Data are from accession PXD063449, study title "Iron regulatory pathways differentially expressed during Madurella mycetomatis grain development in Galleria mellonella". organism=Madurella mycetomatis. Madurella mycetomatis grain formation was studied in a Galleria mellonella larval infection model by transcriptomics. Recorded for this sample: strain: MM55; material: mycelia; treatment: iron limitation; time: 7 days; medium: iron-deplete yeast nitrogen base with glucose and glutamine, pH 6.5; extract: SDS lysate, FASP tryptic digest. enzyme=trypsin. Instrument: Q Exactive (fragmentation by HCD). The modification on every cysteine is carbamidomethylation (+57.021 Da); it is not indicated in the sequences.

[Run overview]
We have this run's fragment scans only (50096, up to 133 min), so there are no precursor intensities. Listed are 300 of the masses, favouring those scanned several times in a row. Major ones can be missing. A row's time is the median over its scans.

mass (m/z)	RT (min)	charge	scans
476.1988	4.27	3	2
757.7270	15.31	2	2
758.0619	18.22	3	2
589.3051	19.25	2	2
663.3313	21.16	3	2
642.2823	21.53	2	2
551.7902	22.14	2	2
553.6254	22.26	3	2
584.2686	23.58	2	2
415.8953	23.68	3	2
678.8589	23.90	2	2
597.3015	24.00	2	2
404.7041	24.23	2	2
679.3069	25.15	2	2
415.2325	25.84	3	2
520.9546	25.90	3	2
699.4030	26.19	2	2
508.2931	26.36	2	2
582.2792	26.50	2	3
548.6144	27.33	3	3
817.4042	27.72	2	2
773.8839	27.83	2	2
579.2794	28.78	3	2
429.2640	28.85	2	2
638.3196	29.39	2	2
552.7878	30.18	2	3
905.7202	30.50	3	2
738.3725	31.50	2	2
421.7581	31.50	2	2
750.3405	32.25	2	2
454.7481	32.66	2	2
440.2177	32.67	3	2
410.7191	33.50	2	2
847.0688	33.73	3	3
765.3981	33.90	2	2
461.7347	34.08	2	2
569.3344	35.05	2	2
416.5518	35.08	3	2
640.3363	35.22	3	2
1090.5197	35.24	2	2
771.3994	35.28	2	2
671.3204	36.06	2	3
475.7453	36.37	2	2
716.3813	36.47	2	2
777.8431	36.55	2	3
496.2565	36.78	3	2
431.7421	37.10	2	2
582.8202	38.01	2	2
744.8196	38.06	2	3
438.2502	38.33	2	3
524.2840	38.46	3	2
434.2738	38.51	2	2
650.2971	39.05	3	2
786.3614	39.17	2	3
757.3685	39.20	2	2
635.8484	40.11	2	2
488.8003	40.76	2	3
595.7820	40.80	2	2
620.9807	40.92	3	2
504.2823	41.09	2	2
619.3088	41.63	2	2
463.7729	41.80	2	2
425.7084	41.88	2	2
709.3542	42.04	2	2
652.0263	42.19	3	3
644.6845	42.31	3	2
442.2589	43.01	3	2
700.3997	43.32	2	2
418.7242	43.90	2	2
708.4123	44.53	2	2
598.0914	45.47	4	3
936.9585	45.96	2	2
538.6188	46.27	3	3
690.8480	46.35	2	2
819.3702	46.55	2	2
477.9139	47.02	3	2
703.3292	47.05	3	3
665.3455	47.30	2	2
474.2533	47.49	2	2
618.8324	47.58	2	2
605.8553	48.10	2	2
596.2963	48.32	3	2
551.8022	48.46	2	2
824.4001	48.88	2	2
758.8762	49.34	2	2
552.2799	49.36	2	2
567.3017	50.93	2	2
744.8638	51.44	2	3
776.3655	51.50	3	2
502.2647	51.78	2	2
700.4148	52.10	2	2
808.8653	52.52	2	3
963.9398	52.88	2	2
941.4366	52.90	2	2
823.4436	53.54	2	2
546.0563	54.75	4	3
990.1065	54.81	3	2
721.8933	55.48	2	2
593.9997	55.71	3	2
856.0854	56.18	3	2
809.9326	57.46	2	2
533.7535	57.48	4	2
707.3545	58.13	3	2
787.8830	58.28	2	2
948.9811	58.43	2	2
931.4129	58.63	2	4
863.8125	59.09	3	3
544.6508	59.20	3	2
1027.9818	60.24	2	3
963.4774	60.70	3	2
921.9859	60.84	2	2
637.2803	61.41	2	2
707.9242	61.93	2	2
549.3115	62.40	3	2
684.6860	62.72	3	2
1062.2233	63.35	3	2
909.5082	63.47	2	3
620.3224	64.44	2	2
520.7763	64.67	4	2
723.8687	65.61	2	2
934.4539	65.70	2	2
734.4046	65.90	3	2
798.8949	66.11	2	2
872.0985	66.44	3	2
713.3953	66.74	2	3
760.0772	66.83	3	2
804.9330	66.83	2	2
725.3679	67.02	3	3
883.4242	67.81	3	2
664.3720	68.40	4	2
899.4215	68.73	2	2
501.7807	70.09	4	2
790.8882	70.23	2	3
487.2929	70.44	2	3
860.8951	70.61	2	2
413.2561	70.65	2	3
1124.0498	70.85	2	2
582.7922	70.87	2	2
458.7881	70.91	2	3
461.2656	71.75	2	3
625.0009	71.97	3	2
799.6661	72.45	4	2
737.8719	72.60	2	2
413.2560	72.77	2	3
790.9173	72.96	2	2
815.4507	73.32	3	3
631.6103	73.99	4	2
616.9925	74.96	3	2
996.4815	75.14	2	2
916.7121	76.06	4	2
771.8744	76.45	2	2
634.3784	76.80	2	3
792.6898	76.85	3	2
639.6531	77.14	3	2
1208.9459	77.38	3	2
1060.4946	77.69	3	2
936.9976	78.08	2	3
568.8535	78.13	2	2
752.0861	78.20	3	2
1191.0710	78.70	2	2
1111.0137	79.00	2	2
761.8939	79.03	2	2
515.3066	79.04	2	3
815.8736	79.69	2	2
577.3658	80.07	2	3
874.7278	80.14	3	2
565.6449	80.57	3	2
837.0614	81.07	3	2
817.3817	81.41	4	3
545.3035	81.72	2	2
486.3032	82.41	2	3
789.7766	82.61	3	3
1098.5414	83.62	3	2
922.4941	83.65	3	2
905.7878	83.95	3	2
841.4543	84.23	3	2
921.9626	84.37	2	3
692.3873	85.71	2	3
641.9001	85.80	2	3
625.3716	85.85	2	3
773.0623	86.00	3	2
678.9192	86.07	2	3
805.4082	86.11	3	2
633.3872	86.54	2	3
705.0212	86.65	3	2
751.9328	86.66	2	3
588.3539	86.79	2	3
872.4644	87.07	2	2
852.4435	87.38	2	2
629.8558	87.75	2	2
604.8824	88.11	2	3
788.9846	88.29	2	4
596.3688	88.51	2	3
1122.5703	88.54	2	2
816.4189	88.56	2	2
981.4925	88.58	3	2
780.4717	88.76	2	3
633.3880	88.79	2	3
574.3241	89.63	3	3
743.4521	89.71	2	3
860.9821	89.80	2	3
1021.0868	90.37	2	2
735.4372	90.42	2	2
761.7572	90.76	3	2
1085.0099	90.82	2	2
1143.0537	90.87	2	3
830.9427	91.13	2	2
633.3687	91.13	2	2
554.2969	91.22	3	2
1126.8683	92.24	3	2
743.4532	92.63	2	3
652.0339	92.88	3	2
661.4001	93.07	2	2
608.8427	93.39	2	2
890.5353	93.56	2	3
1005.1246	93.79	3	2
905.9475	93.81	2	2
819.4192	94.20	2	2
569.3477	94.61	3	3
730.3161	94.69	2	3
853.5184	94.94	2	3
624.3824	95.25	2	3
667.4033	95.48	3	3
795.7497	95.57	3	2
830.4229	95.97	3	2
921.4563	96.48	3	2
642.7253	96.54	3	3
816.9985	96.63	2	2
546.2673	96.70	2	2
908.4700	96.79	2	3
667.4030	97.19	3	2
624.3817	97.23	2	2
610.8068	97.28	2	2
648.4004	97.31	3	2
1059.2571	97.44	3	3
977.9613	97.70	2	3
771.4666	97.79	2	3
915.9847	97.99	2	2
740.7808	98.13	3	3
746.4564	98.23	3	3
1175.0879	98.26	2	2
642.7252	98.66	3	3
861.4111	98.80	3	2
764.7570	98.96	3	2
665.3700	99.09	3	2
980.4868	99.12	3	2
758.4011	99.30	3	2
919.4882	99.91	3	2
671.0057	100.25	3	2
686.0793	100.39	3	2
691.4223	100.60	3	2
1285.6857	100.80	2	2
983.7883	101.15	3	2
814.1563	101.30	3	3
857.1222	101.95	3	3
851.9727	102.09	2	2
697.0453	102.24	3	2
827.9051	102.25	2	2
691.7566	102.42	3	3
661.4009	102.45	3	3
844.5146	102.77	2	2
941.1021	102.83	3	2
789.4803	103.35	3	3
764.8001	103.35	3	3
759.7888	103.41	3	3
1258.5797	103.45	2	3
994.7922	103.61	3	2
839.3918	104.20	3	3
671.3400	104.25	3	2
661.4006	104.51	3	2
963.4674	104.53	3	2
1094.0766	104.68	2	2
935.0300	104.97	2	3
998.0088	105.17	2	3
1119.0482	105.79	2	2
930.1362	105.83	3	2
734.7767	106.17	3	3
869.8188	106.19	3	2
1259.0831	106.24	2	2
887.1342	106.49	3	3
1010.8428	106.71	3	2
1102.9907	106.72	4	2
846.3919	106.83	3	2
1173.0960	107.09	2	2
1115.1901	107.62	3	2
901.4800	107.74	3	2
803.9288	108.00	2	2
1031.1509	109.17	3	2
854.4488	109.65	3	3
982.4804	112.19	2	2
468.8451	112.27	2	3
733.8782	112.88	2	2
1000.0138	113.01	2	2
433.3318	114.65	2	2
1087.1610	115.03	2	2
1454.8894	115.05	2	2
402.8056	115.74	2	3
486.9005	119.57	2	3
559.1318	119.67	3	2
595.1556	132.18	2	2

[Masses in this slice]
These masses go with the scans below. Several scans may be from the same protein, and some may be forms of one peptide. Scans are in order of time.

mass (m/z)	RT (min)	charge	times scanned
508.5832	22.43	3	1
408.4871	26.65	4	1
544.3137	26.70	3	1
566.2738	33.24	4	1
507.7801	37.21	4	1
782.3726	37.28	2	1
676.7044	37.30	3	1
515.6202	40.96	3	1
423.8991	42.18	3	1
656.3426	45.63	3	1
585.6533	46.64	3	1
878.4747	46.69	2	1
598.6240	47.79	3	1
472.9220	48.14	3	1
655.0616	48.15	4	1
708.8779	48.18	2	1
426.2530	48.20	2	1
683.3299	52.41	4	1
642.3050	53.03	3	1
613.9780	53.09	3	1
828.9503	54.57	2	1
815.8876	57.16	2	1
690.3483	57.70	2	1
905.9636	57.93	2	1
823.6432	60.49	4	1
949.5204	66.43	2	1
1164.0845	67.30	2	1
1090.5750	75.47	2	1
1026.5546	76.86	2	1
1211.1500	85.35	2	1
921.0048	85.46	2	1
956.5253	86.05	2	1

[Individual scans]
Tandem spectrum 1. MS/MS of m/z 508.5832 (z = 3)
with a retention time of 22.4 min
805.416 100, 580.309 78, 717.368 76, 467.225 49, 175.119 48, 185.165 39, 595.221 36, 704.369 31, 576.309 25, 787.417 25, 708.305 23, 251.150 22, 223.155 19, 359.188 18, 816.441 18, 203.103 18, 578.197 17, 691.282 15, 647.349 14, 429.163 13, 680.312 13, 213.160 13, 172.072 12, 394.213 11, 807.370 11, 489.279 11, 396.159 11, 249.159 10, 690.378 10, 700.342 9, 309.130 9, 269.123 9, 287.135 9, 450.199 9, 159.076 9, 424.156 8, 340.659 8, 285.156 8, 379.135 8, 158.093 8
Fragment assignments:
ion	m/z
y4	580.309
y5	717.368
y3	467.225
y1	175.119
internal IV-CO	185.165
b6	595.221
b7	708.305
internal HL	251.150
internal HL-CO	223.155
y5²⁺	359.188
y6	816.441
b6-NH3	578.197
b7-NH3	691.282
a7	680.312
internal IV	213.160
internal GN	172.072
b8	807.370
y5-NH3	700.342
internal NHG	309.130
y2-NH3	287.135
y3-NH3	450.199
b4	424.156
internal GNI	285.156
y1-NH3	158.093
Peptide candidates:
- GDNHGNIVHLYER (confidence 99%)
From: Pyruvate carboxylase (MMYC01_202948, A0A175WCZ7)

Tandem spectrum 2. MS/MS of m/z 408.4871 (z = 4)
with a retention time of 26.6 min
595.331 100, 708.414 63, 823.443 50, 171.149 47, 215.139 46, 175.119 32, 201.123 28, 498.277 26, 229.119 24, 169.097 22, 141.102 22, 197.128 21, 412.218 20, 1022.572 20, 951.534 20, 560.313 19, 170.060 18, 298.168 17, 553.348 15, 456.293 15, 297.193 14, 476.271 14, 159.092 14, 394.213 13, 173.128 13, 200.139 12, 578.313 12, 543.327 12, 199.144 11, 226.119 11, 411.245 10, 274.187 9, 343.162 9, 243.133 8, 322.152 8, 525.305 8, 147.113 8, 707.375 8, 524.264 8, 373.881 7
Fragment assignments:
ion	m/z
y5	595.331
y6	708.414
y7	823.443
a2	171.149
internal EI-CO	215.139
y1	175.119
internal VE-CO	201.123
y4	498.277
internal VE	229.119
internal AP	169.097
internal AP-CO	141.102
internal PAKD	412.218
y9	1022.572
y8	951.534
y10²⁺	560.313
y5²⁺	298.168
internal PAK	297.193
y8²⁺	476.271
internal AK	200.139
b2	199.144
y3	411.245
y2	274.187
internal EI	243.133
internal PSH	322.152
internal PAKDL	525.305
y10³⁺	373.881
Peptide candidates:
- VVEIAPAKDLPSHVR (confidence 99%)
From: Pyruvate carboxylase (MMYC01_202948, A0A175WCZ7)

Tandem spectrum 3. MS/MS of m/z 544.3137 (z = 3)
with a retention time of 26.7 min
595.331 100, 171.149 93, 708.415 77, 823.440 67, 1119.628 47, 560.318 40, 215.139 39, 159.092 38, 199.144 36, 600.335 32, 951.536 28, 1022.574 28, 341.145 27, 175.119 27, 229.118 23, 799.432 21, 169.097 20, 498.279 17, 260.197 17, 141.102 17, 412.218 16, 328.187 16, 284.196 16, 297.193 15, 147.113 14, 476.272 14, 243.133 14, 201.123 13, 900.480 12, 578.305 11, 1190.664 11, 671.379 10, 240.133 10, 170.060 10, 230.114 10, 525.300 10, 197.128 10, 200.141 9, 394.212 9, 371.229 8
The same neutral mass as scan 2, at another charge and at about the same time. The peaks in common include scan 2's y4, y5, y6, y7, y8, y8²⁺, y9 and y10²⁺.
Fragment assignments:
ion	m/z
y5	595.331
a2	171.149
y6	708.415
y7	823.440
y10	1119.628
y10²⁺	560.318
internal EI-CO	215.139
b2	199.144
y8	951.536
y9	1022.574
y1	175.119
internal VE	229.118
internal AP	169.097
y4	498.279
internal AP-CO	141.102
internal PAKD	412.218
b3	328.187
internal PAK	297.193
y8²⁺	476.272
internal EI	243.133
internal VE-CO	201.123
y5-NH3	578.305
y11	1190.664
internal APA	240.133
internal PAKDL	525.300
internal AK	200.141
Peptide candidates:
- VVEIAPAKDLPSHVR (confidence 99%)
From: Pyruvate carboxylase (MMYC01_202948, A0A175WCZ7)

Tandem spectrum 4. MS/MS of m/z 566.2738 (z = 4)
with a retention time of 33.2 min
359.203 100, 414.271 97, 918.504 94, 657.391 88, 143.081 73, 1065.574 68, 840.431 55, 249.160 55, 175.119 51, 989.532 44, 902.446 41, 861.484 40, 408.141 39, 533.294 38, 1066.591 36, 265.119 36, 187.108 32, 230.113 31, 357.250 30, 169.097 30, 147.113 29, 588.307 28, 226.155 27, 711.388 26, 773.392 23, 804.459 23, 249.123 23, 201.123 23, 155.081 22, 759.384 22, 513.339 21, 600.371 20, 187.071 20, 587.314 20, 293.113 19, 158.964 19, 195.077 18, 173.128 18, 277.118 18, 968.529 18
Fragment assignments:
ion	m/z
y9	1065.574
y7	840.431
y1	175.119
b3	408.141
y9²⁺	533.294
a2	265.119
y6	711.388
b2	293.113
y8	968.529
Peptide candidates:
- YEDVFEEGEVPKEAQTVHR (confidence 90%)
From: Pyruvate carboxylase (MMYC01_202948, A0A175WCZ7)

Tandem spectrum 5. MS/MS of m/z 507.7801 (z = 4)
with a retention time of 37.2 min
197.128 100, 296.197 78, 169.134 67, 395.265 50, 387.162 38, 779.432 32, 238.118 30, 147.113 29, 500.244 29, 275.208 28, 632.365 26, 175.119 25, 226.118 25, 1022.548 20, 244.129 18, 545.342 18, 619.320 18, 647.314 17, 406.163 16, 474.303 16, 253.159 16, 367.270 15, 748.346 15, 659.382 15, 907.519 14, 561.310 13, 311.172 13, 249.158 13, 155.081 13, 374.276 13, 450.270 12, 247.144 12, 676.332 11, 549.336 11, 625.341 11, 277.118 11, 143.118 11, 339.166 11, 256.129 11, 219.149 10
Fragment assignments:
ion	m/z
b2	197.128
b3	296.197
a2	169.134
b4	395.265
b8	779.432
internal PGT-H2O	238.118
y1	147.113
y2	275.208
y5	632.365
y8	1022.548
internal DK	244.129
internal FEE	406.163
b5-H2O	474.303
a4	367.270
y7	907.519
y9²⁺	561.310
internal PG	155.081
y3	374.276
internal PVVPG	450.270
b6	549.336
b13²⁺	625.341
internal FE	277.118
internal PGT	256.129
Peptide candidates:
- VPVVPGTEGAVDKFEEVKK (confidence 99%)
From: Pyruvate carboxylase (MMYC01_202948, A0A175WCZ7)

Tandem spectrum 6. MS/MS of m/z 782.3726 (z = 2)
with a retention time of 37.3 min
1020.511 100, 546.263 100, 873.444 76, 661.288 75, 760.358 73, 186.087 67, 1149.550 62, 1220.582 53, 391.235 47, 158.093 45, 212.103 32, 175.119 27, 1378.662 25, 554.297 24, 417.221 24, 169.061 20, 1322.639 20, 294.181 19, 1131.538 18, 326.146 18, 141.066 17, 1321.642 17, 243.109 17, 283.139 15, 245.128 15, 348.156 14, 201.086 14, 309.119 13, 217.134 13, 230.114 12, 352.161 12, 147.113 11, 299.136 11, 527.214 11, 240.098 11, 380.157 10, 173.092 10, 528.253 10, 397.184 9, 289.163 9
Fragment assignments:
ion	m/z
y8	1020.511
y4	546.263
y7	873.444
y5	661.288
y6	760.358
b2	186.087
y9	1149.550
y10	1220.582
a2	158.093
internal AGT-H2O	212.103
y1	175.119
y12	1378.662
y3	417.221
b2-NH3	169.061
y11 iso1	1322.639
y9-H2O	1131.538
b4-H2O	326.146
y11	1321.642
b3	243.109
internal AEF	348.156
internal AE	201.086
internal AGT	230.114
b6-NH3	527.214
internal TA	173.092
y4-H2O	528.253
b5-H2O	397.184
y2	289.163
Peptide candidates:
- NAGTAEFLVDEQNR (confidence 99%)
From: Pyruvate carboxylase (MMYC01_202948, A0A175WCZ7)

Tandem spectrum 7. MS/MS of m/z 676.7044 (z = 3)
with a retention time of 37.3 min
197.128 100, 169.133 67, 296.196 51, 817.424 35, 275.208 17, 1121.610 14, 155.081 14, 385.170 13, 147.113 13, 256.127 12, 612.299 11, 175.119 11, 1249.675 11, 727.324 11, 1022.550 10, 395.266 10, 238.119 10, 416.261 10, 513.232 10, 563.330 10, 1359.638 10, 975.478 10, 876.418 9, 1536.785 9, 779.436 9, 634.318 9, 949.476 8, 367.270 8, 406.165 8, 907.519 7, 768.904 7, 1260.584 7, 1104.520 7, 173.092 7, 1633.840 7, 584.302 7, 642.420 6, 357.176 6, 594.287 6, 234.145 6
Same neutral mass as scan 5, in a different charge state and at about the same time. Recurring here: that scan's b2, b3, b4, b8, y1, y2, y7 and y8.
Fragment assignments:
ion	m/z
b2	197.128
a2	169.133
b3	296.196
y15²⁺	817.424
y2	275.208
y9	1121.610
internal PG	155.081
internal PGTE	385.170
y1	147.113
internal PGT	256.127
b13	1249.675
y8	1022.550
b4	395.266
internal PGT-H2O	238.119
internal PGTEGA	513.232
y14	1536.785
b8	779.436
a4	367.270
y7	907.519
y14²⁺	768.904
y15	1633.840
internal EGAV	357.176
Peptide candidates:
- VPVVPGTEGAVDKFEEVKK (confidence 99%)
From: Pyruvate carboxylase (MMYC01_202948, A0A175WCZ7)

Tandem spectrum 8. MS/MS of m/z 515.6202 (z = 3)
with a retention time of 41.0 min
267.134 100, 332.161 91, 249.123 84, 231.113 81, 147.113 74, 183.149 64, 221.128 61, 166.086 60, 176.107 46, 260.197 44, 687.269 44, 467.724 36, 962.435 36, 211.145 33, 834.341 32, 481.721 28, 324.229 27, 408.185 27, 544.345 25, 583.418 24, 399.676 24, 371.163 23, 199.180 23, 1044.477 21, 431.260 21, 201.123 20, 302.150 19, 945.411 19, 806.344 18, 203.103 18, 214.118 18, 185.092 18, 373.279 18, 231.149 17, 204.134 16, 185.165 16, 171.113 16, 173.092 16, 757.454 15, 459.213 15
Fragment assignments:
ion	m/z
y1	147.113
y2	260.197
b8	962.435
b8²⁺	481.721
internal PII	324.229
b7²⁺	408.185
y5	583.418
b7-NH3²⁺	399.676
b6-NH3²⁺	371.163
internal GFP	302.150
b8-NH3	945.411
y3	373.279
Peptide candidates:
- KFTDEHGFPIIIK (confidence 90%)
From: Pyruvate carboxylase (MMYC01_202948, A0A175WCZ7)

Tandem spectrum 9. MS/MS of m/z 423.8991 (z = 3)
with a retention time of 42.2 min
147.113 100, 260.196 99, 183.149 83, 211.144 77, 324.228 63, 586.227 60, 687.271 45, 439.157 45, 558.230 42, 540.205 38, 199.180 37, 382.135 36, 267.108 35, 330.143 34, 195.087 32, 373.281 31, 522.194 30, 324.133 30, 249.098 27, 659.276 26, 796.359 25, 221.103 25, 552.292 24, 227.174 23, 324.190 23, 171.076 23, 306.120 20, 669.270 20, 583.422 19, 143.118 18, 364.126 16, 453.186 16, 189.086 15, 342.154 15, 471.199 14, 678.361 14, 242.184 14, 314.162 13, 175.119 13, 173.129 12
Against scan 8, the neutral mass is about 275.16 Da lighter. Shared peaks include scan 8's y1, y2, y3 and y5. Moved by the same mass: that scan's b8 to 687.271 (b6 here).
Fragment assignments:
ion	m/z
y1	147.113
y2	260.196
internal PII	324.228
b6	687.271
internal DEHG	439.157
b5	540.205
internal DEH	382.135
y3	373.281
b5-H2O	522.194
internal EHG	324.133
a6	659.276
internal EHG-H2O	306.120
b6-H2O	669.270
y5	583.422
internal DEH-H2O	364.126
a2	189.086
internal HGF	342.154
internal EHGF	471.199
Peptide candidates:
- TDEHGFPIIIK (confidence 99%)
From: Pyruvate carboxylase (MMYC01_202948, A0A175WCZ7)

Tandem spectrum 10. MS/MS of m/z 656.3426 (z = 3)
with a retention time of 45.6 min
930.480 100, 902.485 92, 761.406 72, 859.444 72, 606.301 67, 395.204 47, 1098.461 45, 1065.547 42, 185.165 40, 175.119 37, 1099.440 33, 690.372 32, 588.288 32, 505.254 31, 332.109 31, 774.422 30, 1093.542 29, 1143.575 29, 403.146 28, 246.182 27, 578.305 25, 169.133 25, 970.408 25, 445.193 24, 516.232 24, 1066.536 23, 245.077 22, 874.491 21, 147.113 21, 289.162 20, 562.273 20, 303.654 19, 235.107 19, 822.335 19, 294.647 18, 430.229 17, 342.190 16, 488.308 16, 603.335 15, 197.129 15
Fragment assignments:
ion	m/z
b9	930.480
a9	902.485
y7	761.406
b8	859.444
b5	606.301
a10	1065.547
y6	690.372
b5-H2O	588.288
b4	505.254
internal SDE	332.109
b10	1093.542
internal ASDE	403.146
y2	246.182
a5	578.305
internal PV-CO	169.133
internal SDEI	445.193
internal DE	245.077
y8	874.491
y1	147.113
b5²⁺	303.654
internal AY	235.107
b5-H2O²⁺	294.647
b8²⁺	430.229
b3	342.190
y4	488.308
y5	603.335
internal PV	197.129
Peptide candidates:
- RGQYTPVGAYLASDEIVK (confidence 99%)
From: Pyruvate carboxylase (MMYC01_202948, A0A175WCZ7)

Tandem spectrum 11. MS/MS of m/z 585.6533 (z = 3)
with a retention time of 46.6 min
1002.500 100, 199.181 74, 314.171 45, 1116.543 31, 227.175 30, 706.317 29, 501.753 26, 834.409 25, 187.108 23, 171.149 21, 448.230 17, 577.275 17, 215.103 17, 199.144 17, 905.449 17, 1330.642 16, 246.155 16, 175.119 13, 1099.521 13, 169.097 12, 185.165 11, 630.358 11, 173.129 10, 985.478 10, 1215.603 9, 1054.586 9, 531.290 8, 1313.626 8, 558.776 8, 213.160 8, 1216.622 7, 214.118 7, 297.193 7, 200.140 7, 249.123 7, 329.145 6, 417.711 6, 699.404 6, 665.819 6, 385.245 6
Fragment assignments:
ion	m/z
y8	1002.500
a2	199.181
internal VVD	314.171
y9	1116.543
b2	227.175
y5	706.317
y8²⁺	501.753
y6	834.409
internal VD-CO	187.108
internal VV-CO	171.149
y3	448.230
y4	577.275
internal VD	215.103
internal VV	199.144
y7	905.449
y11	1330.642
y1	175.119
y9-NH3	1099.521
internal PA	169.097
internal IV-CO	185.165
y8-NH3	985.478
y10	1215.603
y11-NH3	1313.626
y9²⁺	558.776
internal IV	213.160
internal VN	214.118
internal PAK	297.193
internal AK	200.140
internal DVN	329.145
y6²⁺	417.711
y11²⁺	665.819
Peptide candidates:
- IIVVDVNPAKEEWSR (confidence 99%)
From: S-(hydroxymethyl)glutathione dehydrogenase (MMYC01_209401, A0A175VQG6)

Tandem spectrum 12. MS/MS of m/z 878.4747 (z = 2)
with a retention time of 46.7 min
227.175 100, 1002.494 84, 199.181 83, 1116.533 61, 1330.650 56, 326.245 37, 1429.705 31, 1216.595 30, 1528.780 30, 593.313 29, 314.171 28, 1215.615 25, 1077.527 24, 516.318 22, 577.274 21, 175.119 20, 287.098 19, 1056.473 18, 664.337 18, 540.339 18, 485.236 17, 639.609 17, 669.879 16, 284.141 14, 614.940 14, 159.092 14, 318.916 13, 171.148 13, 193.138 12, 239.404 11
Fragment assignments:
ion	m/z
b2	227.175
y8	1002.494
a2	199.181
y9	1116.533
y11	1330.650
b3	326.245
y12	1429.705
y13	1528.780
internal VVD	314.171
y10	1215.615
b10-H2O²⁺	516.318
y4	577.274
y1	175.119
b5	540.339
immonium W	159.092
Peptide candidates:
- IIVVDVNPAKEEWSR with an M+1 precursor (confidence 99%)
From: S-(hydroxymethyl)glutathione dehydrogenase (MMYC01_209401, A0A175VQG6)

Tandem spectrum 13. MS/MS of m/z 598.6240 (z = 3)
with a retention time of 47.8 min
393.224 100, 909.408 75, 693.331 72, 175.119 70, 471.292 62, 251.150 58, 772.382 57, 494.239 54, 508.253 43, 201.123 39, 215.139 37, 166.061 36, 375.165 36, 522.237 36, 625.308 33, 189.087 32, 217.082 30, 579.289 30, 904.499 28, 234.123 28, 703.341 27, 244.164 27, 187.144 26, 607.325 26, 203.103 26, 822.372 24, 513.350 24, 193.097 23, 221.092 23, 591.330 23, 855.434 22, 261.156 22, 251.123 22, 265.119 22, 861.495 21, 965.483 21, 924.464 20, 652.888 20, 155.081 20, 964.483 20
Fragment assignments:
ion	m/z
y3	393.224
y8	909.408
y6	693.331
y1	175.119
b2	251.150
b7	772.382
y4	508.253
internal PGYG	375.165
internal PGYGF	522.237
b6	625.308
y5	579.289
y7	822.372
Peptide candidates:
- IHPGYGFLSENADFAR (confidence 99%)
From: Pyruvate carboxylase (MMYC01_202948, A0A175WCZ7)

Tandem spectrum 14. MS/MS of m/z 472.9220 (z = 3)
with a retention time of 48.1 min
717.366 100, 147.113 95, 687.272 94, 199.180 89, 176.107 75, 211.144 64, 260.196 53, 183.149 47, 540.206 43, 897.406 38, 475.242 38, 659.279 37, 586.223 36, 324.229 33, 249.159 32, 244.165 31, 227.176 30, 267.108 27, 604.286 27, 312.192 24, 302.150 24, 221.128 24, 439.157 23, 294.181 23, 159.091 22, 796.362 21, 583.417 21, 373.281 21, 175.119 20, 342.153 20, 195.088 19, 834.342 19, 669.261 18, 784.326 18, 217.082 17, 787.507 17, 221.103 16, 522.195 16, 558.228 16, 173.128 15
Relative to scan 8, this peptide measures about 128.09 Da lighter. The peaks in common include that scan's y1, y2, y3 and y5. Moved by the same mass: that scan's b8 to 834.342 (b7 here).
Fragment assignments:
ion	m/z
y1	147.113
b6	687.272
y2	260.196
a6	659.279
internal PII	324.229
internal GFP	302.150
a2	221.128
internal DEHG	439.157
y5	583.417
y3	373.281
internal HGF	342.153
b7	834.342
b6-H2O	669.261
y7	787.507
Peptide candidates:
- FTDEHGFPIIIK (confidence 99%)
From: Pyruvate carboxylase (MMYC01_202948, A0A175WCZ7)

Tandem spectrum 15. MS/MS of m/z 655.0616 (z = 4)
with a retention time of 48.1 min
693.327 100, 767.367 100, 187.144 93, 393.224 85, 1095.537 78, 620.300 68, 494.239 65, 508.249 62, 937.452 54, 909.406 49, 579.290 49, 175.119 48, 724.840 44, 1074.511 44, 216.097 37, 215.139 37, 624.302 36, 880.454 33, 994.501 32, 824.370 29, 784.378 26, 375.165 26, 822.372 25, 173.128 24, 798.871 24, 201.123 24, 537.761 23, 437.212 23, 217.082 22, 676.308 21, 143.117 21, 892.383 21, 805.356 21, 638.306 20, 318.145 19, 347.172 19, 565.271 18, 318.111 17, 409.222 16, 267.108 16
Relative to scan 13, the neutral mass is about 823.37 Da heavier. Shared peaks include scan 13's y1, y3, y4, y5, y7 and y8. Moved by the same mass: scan 13's b2 to 1074.511 (b10 here).
Fragment assignments:
ion	m/z
b7	693.327
y3	393.224
b5	494.239
y4	508.249
b9	937.452
y8	909.406
y5	579.290
y1	175.119
b14²⁺	724.840
b10	1074.511
b8	824.370
internal PGYG	375.165
y7	822.372
internal LS-CO	173.128
internal LS	201.123
b10²⁺	537.761
b4	437.212
internal SE	217.082
b7-NH3	676.308
a2	143.117
y8-NH3	892.383
y7-NH3	805.356
internal PGY	318.145
b7²⁺	347.172
b6	565.271
a4	409.222
internal EH	267.108
Peptide candidates:
- AVEHGAQMIHPGYGFLSENADFAR (confidence 98%)
From: Pyruvate carboxylase (MMYC01_202948, A0A175WCZ7)

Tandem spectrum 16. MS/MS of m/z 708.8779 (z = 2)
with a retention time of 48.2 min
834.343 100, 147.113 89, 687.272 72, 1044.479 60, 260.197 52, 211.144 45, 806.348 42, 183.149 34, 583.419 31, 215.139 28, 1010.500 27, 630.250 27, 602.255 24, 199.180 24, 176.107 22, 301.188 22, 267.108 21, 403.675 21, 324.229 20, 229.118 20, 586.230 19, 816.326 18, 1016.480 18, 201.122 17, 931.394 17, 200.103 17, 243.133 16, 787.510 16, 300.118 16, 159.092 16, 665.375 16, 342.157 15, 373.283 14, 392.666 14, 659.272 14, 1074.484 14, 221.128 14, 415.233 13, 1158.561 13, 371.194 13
Same neutral mass as scan 14, at another charge and at about the same time. Recurring here: scan 14's b6, b7, y1, y2, y3, y5 and y7.
Fragment assignments:
ion	m/z
b7	834.343
y1	147.113
b6	687.272
b9	1044.479
y2	260.197
internal PI	211.144
a7	806.348
internal PI-CO	183.149
y5	583.419
b5	630.250
a5	602.255
internal EH	267.108
internal PII	324.229
b7-H2O	816.326
a9	1016.480
b8	931.394
y7	787.510
internal HGF	342.157
y3	373.283
a2	221.128
internal GFPI	415.233
Peptide candidates:
- FTDEHGFPIIIK (confidence 99%)
From: Pyruvate carboxylase (MMYC01_202948, A0A175WCZ7)

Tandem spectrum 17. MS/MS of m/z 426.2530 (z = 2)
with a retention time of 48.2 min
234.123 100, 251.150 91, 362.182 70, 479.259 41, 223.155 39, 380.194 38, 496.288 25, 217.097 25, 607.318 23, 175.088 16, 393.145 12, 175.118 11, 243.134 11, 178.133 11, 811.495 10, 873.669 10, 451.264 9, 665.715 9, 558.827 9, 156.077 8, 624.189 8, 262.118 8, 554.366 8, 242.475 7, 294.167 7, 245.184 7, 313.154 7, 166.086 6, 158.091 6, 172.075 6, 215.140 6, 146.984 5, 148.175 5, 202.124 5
Fragment assignments:
ion	m/z
b2	251.150
b3-H2O	362.182
b4	479.259
a2	223.155
b3	380.194
b5	607.318
internal LE	243.134
a4	451.264
y2	245.184
internal LE-CO	215.140
Peptide candidates:
- HLEVQLL (confidence 45%)
- HIEVQLL (confidence 45%)
Mass alone cannot separate the I and L versions.
From: Pyruvate carboxylase (MMYC01_202948, A0A175WCZ7)

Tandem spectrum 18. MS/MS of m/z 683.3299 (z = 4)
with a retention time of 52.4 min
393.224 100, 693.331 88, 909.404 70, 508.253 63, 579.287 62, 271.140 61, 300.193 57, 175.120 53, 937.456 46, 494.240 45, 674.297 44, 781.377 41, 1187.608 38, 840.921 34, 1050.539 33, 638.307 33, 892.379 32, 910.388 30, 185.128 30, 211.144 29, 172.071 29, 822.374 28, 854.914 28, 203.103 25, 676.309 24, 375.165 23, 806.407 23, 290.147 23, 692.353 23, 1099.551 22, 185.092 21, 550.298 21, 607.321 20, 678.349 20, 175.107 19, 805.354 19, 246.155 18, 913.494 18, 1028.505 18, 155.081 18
Compared with scan 15, this peptide measures about 113.07 Da heavier. Recurring here: that scan's y1, y3, y4, y5, y7 and y8. Moved by the same mass: that scan's b4 to 550.298 (b5 here), b5 to 607.321 (b6 here), b6 to 678.349 (b7 here), b7 to 806.407 (b8 here), b8 to 937.456 (b9 here).
Fragment assignments:
ion	m/z
y3	393.224
y6	693.331
y8	909.404
y4	508.253
y5	579.287
y1	175.120
b9	937.456
b15²⁺	781.377
b11	1187.608
b10	1050.539
y8-NH3	892.379
b2	185.128
y7	822.374
b16²⁺	854.914
y6-NH3	676.309
internal PGYG	375.165
b8	806.407
y5²⁺	290.147
b5	550.298
b6	607.321
b7	678.349
y7-NH3	805.354
y2	246.155
internal PG	155.081
Peptide candidates:
- IAVEHGAQMIHPGYGFLSENADFAR (confidence 99%)
From: Pyruvate carboxylase (MMYC01_202948, A0A175WCZ7)

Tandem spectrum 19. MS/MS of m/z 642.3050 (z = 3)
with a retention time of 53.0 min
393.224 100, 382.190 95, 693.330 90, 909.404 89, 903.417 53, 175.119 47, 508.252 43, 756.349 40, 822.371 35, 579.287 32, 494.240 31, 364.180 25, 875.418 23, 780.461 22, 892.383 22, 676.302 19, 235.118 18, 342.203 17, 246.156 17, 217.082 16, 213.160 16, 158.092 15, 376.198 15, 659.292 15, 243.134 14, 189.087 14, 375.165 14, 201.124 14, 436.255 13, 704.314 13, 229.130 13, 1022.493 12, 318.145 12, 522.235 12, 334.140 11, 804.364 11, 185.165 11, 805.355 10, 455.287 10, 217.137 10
Against scan 13, the neutral mass is about 131.04 Da heavier. The peaks in common include that scan's y1, y3, y4, y5, y6, y7 and y8. Moved by the same mass: scan 13's b2 to 382.190 (b3 here), b6 to 756.349 (b7 here), b7 to 903.417 (b8 here).
Fragment assignments:
ion	m/z
y3	393.224
b3	382.190
y6	693.330
y8	909.404
b8	903.417
y1	175.119
y4	508.252
b7	756.349
y7	822.371
y5	579.287
b3-H2O	364.180
a8	875.418
y8-NH3	892.383
y6-NH3	676.302
internal HP	235.118
y2	246.156
internal SE	217.082
y1-NH3	158.092
y3-NH3	376.198
internal SE-CO	189.087
internal PGYG	375.165
internal LS	201.124
y2-NH3	229.130
y9	1022.493
internal PGY	318.145
internal PGYGF	522.235
internal ADF	334.140
y7-H2O	804.364
a2	217.137
Peptide candidates:
- MIHPGYGFLSENADFAR (confidence 99%)
From: Pyruvate carboxylase (MMYC01_202948, A0A175WCZ7)

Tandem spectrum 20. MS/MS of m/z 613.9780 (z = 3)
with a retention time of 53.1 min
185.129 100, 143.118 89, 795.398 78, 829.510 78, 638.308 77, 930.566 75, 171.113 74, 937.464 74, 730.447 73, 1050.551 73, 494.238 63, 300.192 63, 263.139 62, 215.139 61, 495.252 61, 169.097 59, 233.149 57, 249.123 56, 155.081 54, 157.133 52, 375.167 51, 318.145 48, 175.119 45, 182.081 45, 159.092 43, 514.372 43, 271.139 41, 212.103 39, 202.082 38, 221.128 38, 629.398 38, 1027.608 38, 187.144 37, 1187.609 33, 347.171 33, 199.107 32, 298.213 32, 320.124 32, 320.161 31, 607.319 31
Relative to scan 18, this peptide measures about 890.38 Da lighter. The peaks in common include that scan's b2, b6, b9, b10 and b11.
Fragment assignments:
ion	m/z
b2	185.129
b9	937.464
b10	1050.551
a2	157.133
b11	1187.609
b6	607.319
Peptide candidates:
- IAVEHGAQMIHPGYGFL (confidence 75%)
From: Pyruvate carboxylase (MMYC01_202948, A0A175WCZ7), if the peptide is right

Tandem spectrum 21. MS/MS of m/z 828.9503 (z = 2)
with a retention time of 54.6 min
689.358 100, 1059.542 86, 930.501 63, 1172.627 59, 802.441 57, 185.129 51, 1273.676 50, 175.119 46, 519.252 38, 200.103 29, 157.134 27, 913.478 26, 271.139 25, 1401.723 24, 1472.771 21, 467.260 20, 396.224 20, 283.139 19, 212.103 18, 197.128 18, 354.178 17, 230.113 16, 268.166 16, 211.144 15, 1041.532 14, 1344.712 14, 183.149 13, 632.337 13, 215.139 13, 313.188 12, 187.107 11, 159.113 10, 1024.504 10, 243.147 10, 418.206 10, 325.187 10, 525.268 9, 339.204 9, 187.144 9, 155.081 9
Fragment assignments:
ion	m/z
y6	689.358
y9	1059.542
y8	930.501
y10	1172.627
y7	802.441
b2	185.129
y11	1273.676
y1	175.119
y4	519.252
internal AAG	200.103
a2	157.134
y8-NH3	913.478
internal AAGA	271.139
y13	1401.723
y14	1472.771
b6-H2O	467.260
internal TQ-H2O	212.103
internal TL-H2O	197.128
internal TQ	230.113
y9-H2O	1041.532
y12	1344.712
y5	632.337
internal TL	215.139
b4	313.188
y3	418.206
internal TL-CO	187.144
Peptide candidates:
- IAAGATLEQLGLTQDR (confidence 99%)
From: Pyruvate carboxylase (MMYC01_202948, A0A175WCZ7)

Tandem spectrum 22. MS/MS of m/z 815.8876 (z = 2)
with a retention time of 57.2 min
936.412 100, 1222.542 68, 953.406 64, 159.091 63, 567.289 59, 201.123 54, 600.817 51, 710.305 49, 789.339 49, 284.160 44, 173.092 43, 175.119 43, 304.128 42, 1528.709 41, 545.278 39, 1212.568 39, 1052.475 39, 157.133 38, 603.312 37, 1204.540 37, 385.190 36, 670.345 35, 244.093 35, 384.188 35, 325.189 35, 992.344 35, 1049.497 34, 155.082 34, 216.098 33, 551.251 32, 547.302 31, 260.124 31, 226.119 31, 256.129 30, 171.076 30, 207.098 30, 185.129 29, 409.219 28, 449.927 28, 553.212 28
Fragment assignments: no ion series assigned
Peptide candidates: unidentified

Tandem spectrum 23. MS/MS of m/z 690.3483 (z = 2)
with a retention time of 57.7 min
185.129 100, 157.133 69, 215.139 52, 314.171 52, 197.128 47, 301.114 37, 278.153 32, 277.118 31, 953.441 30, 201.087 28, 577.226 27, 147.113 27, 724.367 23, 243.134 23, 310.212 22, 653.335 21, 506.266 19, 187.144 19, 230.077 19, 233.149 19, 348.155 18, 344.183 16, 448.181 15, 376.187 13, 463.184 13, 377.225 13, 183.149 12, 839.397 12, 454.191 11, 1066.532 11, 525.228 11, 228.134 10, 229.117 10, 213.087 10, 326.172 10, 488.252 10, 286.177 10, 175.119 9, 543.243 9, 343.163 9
Fragment assignments:
ion	m/z
b2	185.129
a2	157.133
internal EI-CO	215.139
b3	314.171
internal NDA	301.114
y2	278.153
internal FE	277.118
y8	953.441
internal AE	201.087
y1	147.113
y6	724.367
internal EI	243.134
y5	653.335
y4	506.266
internal ND	230.077
internal AFE	348.155
internal NDAF	448.181
internal FEV	376.187
internal DAFE	463.184
y3	377.225
y7	839.397
y9	1066.532
internal IN	228.134
internal EV	229.117
y4-H2O	488.252
a3	286.177
internal IND	343.163
Peptide candidates:
- LAEINDAFEVMK (confidence 99%)
From: S-(hydroxymethyl)glutathione dehydrogenase (MMYC01_209401, A0A175VQG6)

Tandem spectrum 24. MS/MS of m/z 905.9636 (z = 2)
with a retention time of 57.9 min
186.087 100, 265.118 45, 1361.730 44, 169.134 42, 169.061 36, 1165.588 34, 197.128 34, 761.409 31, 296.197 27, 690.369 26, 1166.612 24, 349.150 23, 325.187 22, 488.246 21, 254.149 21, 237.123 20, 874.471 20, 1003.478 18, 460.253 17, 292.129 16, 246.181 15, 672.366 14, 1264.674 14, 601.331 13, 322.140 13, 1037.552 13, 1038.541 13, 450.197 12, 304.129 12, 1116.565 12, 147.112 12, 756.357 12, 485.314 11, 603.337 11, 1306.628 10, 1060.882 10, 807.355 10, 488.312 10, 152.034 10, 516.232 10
Against scan 10, this peptide measures about 156.09 Da lighter. Recurring here: scan 10's y1, y2, y4, y5, y6 and y7. Moved by the same mass: that scan's b5 to 450.197 (b4 here).
Fragment assignments:
ion	m/z
b2	186.087
internal YT	265.118
y13	1361.730
internal PV-CO	169.134
b2-NH3	169.061
internal PV	197.128
y7	761.409
y6	690.369
b3	349.150
internal PVGA	325.187
internal PVGAY	488.246
internal PVG	254.149
internal YT-CO	237.123
internal QY	292.129
y2	246.181
y12	1264.674
internal PVGAYL	601.331
y9	1037.552
b4	450.197
y1	147.112
b8-H2O	756.357
y5	603.337
y4	488.312
Peptide candidates:
- GQYTPVGAYLASDEIVK (confidence 99%)
From: Pyruvate carboxylase (MMYC01_202948, A0A175WCZ7)

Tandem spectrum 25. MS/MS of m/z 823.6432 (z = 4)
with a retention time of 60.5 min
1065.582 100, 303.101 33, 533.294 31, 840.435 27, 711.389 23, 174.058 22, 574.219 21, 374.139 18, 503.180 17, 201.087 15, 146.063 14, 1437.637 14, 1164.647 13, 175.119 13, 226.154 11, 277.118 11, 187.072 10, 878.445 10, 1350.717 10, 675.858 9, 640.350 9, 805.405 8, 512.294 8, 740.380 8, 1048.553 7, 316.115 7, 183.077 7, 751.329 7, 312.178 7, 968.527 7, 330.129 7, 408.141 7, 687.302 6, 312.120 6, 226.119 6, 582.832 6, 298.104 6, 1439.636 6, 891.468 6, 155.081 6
Compared with scan 4, the neutral mass is about 1029.48 Da heavier. The peaks in common include scan 4's y1, y6, y7, y8, y9 and y9²⁺. Shifted by that mass: scan 4's b3 to 1437.637 (b12 here).
Fragment assignments:
ion	m/z
y9	1065.582
b2	303.101
y9²⁺	533.294
y7	840.435
y6	711.389
b1	174.058
b5	574.219
b3	374.139
b4	503.180
internal EA	201.087
a1	146.063
b12	1437.637
y10	1164.647
y1	175.119
internal PK	226.154
internal FE	277.118
internal EG	187.072
y15²⁺	878.445
y12	1350.717
y12²⁺	675.858
y5	640.350
y4	512.294
y13²⁺	740.380
y9-NH3	1048.553
internal EEG	316.115
internal EA-H2O	183.077
y2	312.178
y8	968.527
internal EAE	330.129
internal YED	408.141
b6	687.302
internal EAE-H2O	312.120
y10²⁺	582.832
internal EEG-H2O	298.104
Peptide candidates:
- [Acetyl]-MEAEALTNKYEDVFEEGEVPKEAQTVHR (confidence 99%)
From: Pyruvate carboxylase (MMYC01_202948, A0A175WCZ7)

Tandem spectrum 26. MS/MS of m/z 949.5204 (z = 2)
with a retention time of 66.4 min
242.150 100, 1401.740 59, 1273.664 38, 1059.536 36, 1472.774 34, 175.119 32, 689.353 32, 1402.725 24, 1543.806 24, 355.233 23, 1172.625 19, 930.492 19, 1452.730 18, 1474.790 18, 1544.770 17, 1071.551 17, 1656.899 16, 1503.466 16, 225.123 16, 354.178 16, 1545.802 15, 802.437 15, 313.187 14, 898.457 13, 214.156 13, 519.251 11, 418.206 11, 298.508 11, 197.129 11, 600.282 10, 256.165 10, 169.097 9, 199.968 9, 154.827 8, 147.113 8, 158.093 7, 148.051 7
Against scan 21, the neutral mass is about 241.14 Da heavier. Shared peaks include that scan's y6, y7, y8, y9, y10, y11, y13 and y14.
Fragment assignments:
ion	m/z
b2	242.150
y13	1401.740
y11	1273.664
y9	1059.536
y14	1472.774
y1	175.119
y6	689.353
y15	1543.806
b3	355.233
y10	1172.625
y8	930.492
y16	1656.899
b2-NH3	225.123
y7	802.437
internal QIA	313.187
a2	214.156
y4	519.251
y3	418.206
internal IAA	256.165
y1-NH3	158.093
Peptide candidates:
- IQIAAGATLEQLGLTQDR (confidence 99%)
From: Pyruvate carboxylase (MMYC01_202948, A0A175WCZ7)

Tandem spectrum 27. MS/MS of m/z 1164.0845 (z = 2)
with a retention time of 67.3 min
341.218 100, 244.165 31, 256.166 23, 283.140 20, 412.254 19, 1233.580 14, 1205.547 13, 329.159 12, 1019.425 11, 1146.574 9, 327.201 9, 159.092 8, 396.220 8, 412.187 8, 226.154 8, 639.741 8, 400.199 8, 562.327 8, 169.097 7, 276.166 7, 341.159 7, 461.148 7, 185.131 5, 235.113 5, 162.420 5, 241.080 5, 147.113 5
Fragment assignments:
ion	m/z
y3	341.218
y2	244.165
b3	256.166
internal PGQ	283.140
y4	412.254
y11	1233.580
y10	1146.574
b4	327.201
immonium W	159.092
y2-H2O	226.154
internal AP	169.097
internal WGP	341.159
y1	147.113
Peptide candidates:
- AAIAWGPGQELSYEDVEVAPPK (confidence 90%)
From: S-(hydroxymethyl)glutathione dehydrogenase (MMYC01_209401, A0A175VQG6)

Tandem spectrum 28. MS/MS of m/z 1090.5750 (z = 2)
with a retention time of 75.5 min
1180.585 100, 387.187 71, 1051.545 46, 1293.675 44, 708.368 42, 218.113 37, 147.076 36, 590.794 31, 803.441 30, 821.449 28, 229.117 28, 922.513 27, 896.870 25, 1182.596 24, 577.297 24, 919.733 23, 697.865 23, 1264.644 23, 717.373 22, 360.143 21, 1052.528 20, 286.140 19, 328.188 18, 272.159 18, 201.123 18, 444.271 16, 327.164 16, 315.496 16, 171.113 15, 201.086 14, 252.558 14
Fragment assignments:
ion	m/z
b10	1180.585
internal TGID	387.187
b9	1051.545
b11	1293.675
b6	708.368
y2	218.113
y1	147.076
b10²⁺	590.794
b7-H2O	803.441
b7	821.449
internal VE	229.117
b8	922.513
b12²⁺	697.865
b13-H2O²⁺	717.373
internal TEE	360.143
internal GID	286.140
internal DIV	328.188
internal ITG	272.159
internal VE-CO	201.123
internal GI	171.113
y2-NH3	201.086
Peptide candidates:
- IQVEHTITEEITGIDIVAAQ (confidence 90%)
From: Pyruvate carboxylase (MMYC01_202948, A0A175WCZ7)

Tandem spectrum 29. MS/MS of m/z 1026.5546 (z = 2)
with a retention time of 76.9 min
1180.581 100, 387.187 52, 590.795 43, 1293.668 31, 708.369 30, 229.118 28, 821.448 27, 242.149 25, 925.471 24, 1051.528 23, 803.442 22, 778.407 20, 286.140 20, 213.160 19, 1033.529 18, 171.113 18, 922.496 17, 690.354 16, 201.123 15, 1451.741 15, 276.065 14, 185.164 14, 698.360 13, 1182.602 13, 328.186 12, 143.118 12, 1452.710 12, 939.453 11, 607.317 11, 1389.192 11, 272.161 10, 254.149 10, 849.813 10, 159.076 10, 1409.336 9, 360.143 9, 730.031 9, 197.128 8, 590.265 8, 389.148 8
Compared with scan 28, this peptide measures about 128.04 Da lighter. Recurring here: scan 28's b6, b7, b8, b10, b10²⁺ and b11.
Fragment assignments:
ion	m/z
b10	1180.581
internal TGID	387.187
b10²⁺	590.795
b11	1293.668
b6	708.369
internal VE	229.118
b7	821.448
b2	242.149
b7-H2O	803.442
internal GID	286.140
internal IV	213.160
b9-H2O	1033.529
internal GI	171.113
b8	922.496
b6-H2O	690.354
internal VE-CO	201.123
b13	1451.741
internal IV-CO	185.164
internal DIV	328.186
internal GI-CO	143.118
b5	607.317
internal ITG	272.161
internal ITG-H2O	254.149
internal TG	159.076
Peptide candidates:
- IQVEHTITEEITGIDIVAA (confidence 90%)
From: Pyruvate carboxylase (MMYC01_202948, A0A175WCZ7)

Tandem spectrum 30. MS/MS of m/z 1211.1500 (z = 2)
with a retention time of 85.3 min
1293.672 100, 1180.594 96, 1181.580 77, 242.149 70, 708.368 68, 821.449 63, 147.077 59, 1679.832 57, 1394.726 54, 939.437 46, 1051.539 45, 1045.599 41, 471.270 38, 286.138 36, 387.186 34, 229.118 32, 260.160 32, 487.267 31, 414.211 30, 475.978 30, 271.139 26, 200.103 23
Compared with scan 28, the neutral mass is about 241.15 Da heavier. The peaks in common include that scan's b6, b7, b9, b10, b11 and y1.
Fragment assignments:
ion	m/z
b11	1293.672
b10	1180.594
b2	242.149
b6	708.368
b7	821.449
y1	147.077
b15	1679.832
b12	1394.726
b9	1051.539
internal GID	286.138
internal TGID	387.186
internal VE	229.118
y2	260.160
internal AAQ	271.139
internal AQ	200.103
Peptide candidates:
- IQVEHTITEEITGIDIVAAQIQ (confidence 90%)
From: Pyruvate carboxylase (MMYC01_202948, A0A175WCZ7)

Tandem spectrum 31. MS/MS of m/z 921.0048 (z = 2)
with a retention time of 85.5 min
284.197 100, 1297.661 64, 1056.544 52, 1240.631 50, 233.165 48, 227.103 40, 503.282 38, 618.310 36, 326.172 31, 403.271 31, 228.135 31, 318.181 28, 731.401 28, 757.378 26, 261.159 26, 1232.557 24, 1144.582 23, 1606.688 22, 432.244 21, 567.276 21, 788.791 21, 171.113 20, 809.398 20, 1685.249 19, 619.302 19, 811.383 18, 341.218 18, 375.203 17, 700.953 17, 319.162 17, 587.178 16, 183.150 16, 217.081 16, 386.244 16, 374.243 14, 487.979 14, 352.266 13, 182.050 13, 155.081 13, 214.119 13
Fragment assignments:
ion	m/z
b3	284.197
y13	1297.661
y10	1056.544
y12	1240.631
y5	503.282
y6	618.310
internal PEV	326.172
internal FIG	318.181
y7	731.401
y4	432.244
b2	171.113
y3	319.162
internal LIF	374.243
Peptide candidates:
- GLIFIGPSPEVIDALGDK (confidence 99%)
From: Pyruvate carboxylase (MMYC01_202948, A0A175WCZ7)

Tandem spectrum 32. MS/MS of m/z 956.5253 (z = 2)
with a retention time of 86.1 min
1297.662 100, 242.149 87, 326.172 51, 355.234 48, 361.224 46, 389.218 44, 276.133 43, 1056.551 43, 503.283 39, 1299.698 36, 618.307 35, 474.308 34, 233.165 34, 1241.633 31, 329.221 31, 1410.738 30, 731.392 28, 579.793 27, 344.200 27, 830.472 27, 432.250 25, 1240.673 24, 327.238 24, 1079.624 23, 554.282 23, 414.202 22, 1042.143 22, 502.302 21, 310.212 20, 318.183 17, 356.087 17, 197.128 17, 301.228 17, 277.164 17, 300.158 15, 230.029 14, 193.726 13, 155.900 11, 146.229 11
Compared with scan 31, the neutral mass is about 71.04 Da heavier. The peaks in common include scan 31's y4, y5, y6, y7, y10 and y13. Moved by the same mass: scan 31's b2 to 242.149 (b3 here), b3 to 355.234 (b4 here).
Fragment assignments:
ion	m/z
y13	1297.662
b3	242.149
internal PEV	326.172
b4	355.234
y10	1056.551
y5	503.283
y6	618.307
a5	474.308
y14	1410.738
y7	731.392
y8	830.472
y4	432.250
a4	327.238
internal PEVID	554.282
b5	502.302
internal FIG	318.183
internal IDA	300.158
Peptide candidates:
- AGLIFIGPSPEVIDALGDK (confidence 99%)
From: Pyruvate carboxylase (MMYC01_202948, A0A175WCZ7)

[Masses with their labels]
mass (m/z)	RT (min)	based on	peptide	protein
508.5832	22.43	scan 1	GDNHGNIVHLYER	Pyruvate carboxylase (A0A175WCZ7)
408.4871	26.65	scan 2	VVEIAPAKDLPSHVR	Pyruvate carboxylase (A0A175WCZ7)
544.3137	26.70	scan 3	VVEIAPAKDLPSHVR	Pyruvate carboxylase (A0A175WCZ7)
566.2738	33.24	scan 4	YEDVFEEGEVPKEAQTVHR	Pyruvate carboxylase (A0A175WCZ7)
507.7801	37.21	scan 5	VPVVPGTEGAVDKFEEVKK	Pyruvate carboxylase (A0A175WCZ7)
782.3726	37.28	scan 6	NAGTAEFLVDEQNR	Pyruvate carboxylase (A0A175WCZ7)
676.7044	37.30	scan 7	VPVVPGTEGAVDKFEEVKK	Pyruvate carboxylase (A0A175WCZ7)
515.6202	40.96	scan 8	KFTDEHGFPIIIK	Pyruvate carboxylase (A0A175WCZ7)
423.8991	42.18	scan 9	TDEHGFPIIIK	Pyruvate carboxylase (A0A175WCZ7)
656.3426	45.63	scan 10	RGQYTPVGAYLASDEIVK	Pyruvate carboxylase (A0A175WCZ7)
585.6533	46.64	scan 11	IIVVDVNPAKEEWSR	S-(hydroxymethyl)glutathione dehydrogenase (A0A175VQG6)
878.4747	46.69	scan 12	IIVVDVNPAKEEWSR with an M+1 precursor	S-(hydroxymethyl)glutathione dehydrogenase (A0A175VQG6)
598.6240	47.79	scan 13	IHPGYGFLSENADFAR	Pyruvate carboxylase (A0A175WCZ7)
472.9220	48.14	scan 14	FTDEHGFPIIIK	Pyruvate carboxylase (A0A175WCZ7)
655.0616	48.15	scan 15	AVEHGAQMIHPGYGFLSENADFAR	Pyruvate carboxylase (A0A175WCZ7)
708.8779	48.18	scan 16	FTDEHGFPIIIK	Pyruvate carboxylase (A0A175WCZ7)
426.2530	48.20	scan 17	HLEVQLL (I or L uncertain)	Pyruvate carboxylase (A0A175WCZ7)
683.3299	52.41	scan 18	IAVEHGAQMIHPGYGFLSENADFAR	Pyruvate carboxylase (A0A175WCZ7)
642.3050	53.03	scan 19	MIHPGYGFLSENADFAR	Pyruvate carboxylase (A0A175WCZ7)
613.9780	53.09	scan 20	IAVEHGAQMIHPGYGFL (uncertain)	Pyruvate carboxylase (A0A175WCZ7), if the peptide is right
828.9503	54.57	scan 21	IAAGATLEQLGLTQDR	Pyruvate carboxylase (A0A175WCZ7)
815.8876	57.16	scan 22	unassigned	-
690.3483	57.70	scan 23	LAEINDAFEVMK	S-(hydroxymethyl)glutathione dehydrogenase (A0A175VQG6)
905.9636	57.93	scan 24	GQYTPVGAYLASDEIVK	Pyruvate carboxylase (A0A175WCZ7)
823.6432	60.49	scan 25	[Acetyl]-MEAEALTNKYEDVFEEGEVPKEAQTVHR	Pyruvate carboxylase (A0A175WCZ7)
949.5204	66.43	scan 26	IQIAAGATLEQLGLTQDR	Pyruvate carboxylase (A0A175WCZ7)
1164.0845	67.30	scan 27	AAIAWGPGQELSYEDVEVAPPK	S-(hydroxymethyl)glutathione dehydrogenase (A0A175VQG6)
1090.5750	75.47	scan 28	IQVEHTITEEITGIDIVAAQ	Pyruvate carboxylase (A0A175WCZ7)
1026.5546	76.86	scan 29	IQVEHTITEEITGIDIVAA	Pyruvate carboxylase (A0A175WCZ7)
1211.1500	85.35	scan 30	IQVEHTITEEITGIDIVAAQIQ	Pyruvate carboxylase (A0A175WCZ7)
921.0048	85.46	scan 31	GLIFIGPSPEVIDALGDK	Pyruvate carboxylase (A0A175WCZ7)
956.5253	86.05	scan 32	AGLIFIGPSPEVIDALGDK	Pyruvate carboxylase (A0A175WCZ7)

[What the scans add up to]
- Scans 1, 2, 3, 4, 5, 6, 7, 8, 9, 10, 13, 14, 15, 16, 17, 18, 19, 21, 24, 25, 26, 28, 29, 30, 31 and 32: 23 peptides of Pyruvate carboxylase (MMYC01_202948, A0A175WCZ7). These scans cover residues 1-28, 90-132, 137-155, 167-197, 247-266, 277-291, 309-322 and 332-369 of its 1190 residues. Scan 20 may belong here too.
- Scans 11, 12, 23 and 27: 3 peptides of S-(hydroxymethyl)glutathione dehydrogenase (MMYC01_209401, A0A175VQG6). These scans cover residues 13-34, 222-236 and 357-368 of its 381 residues.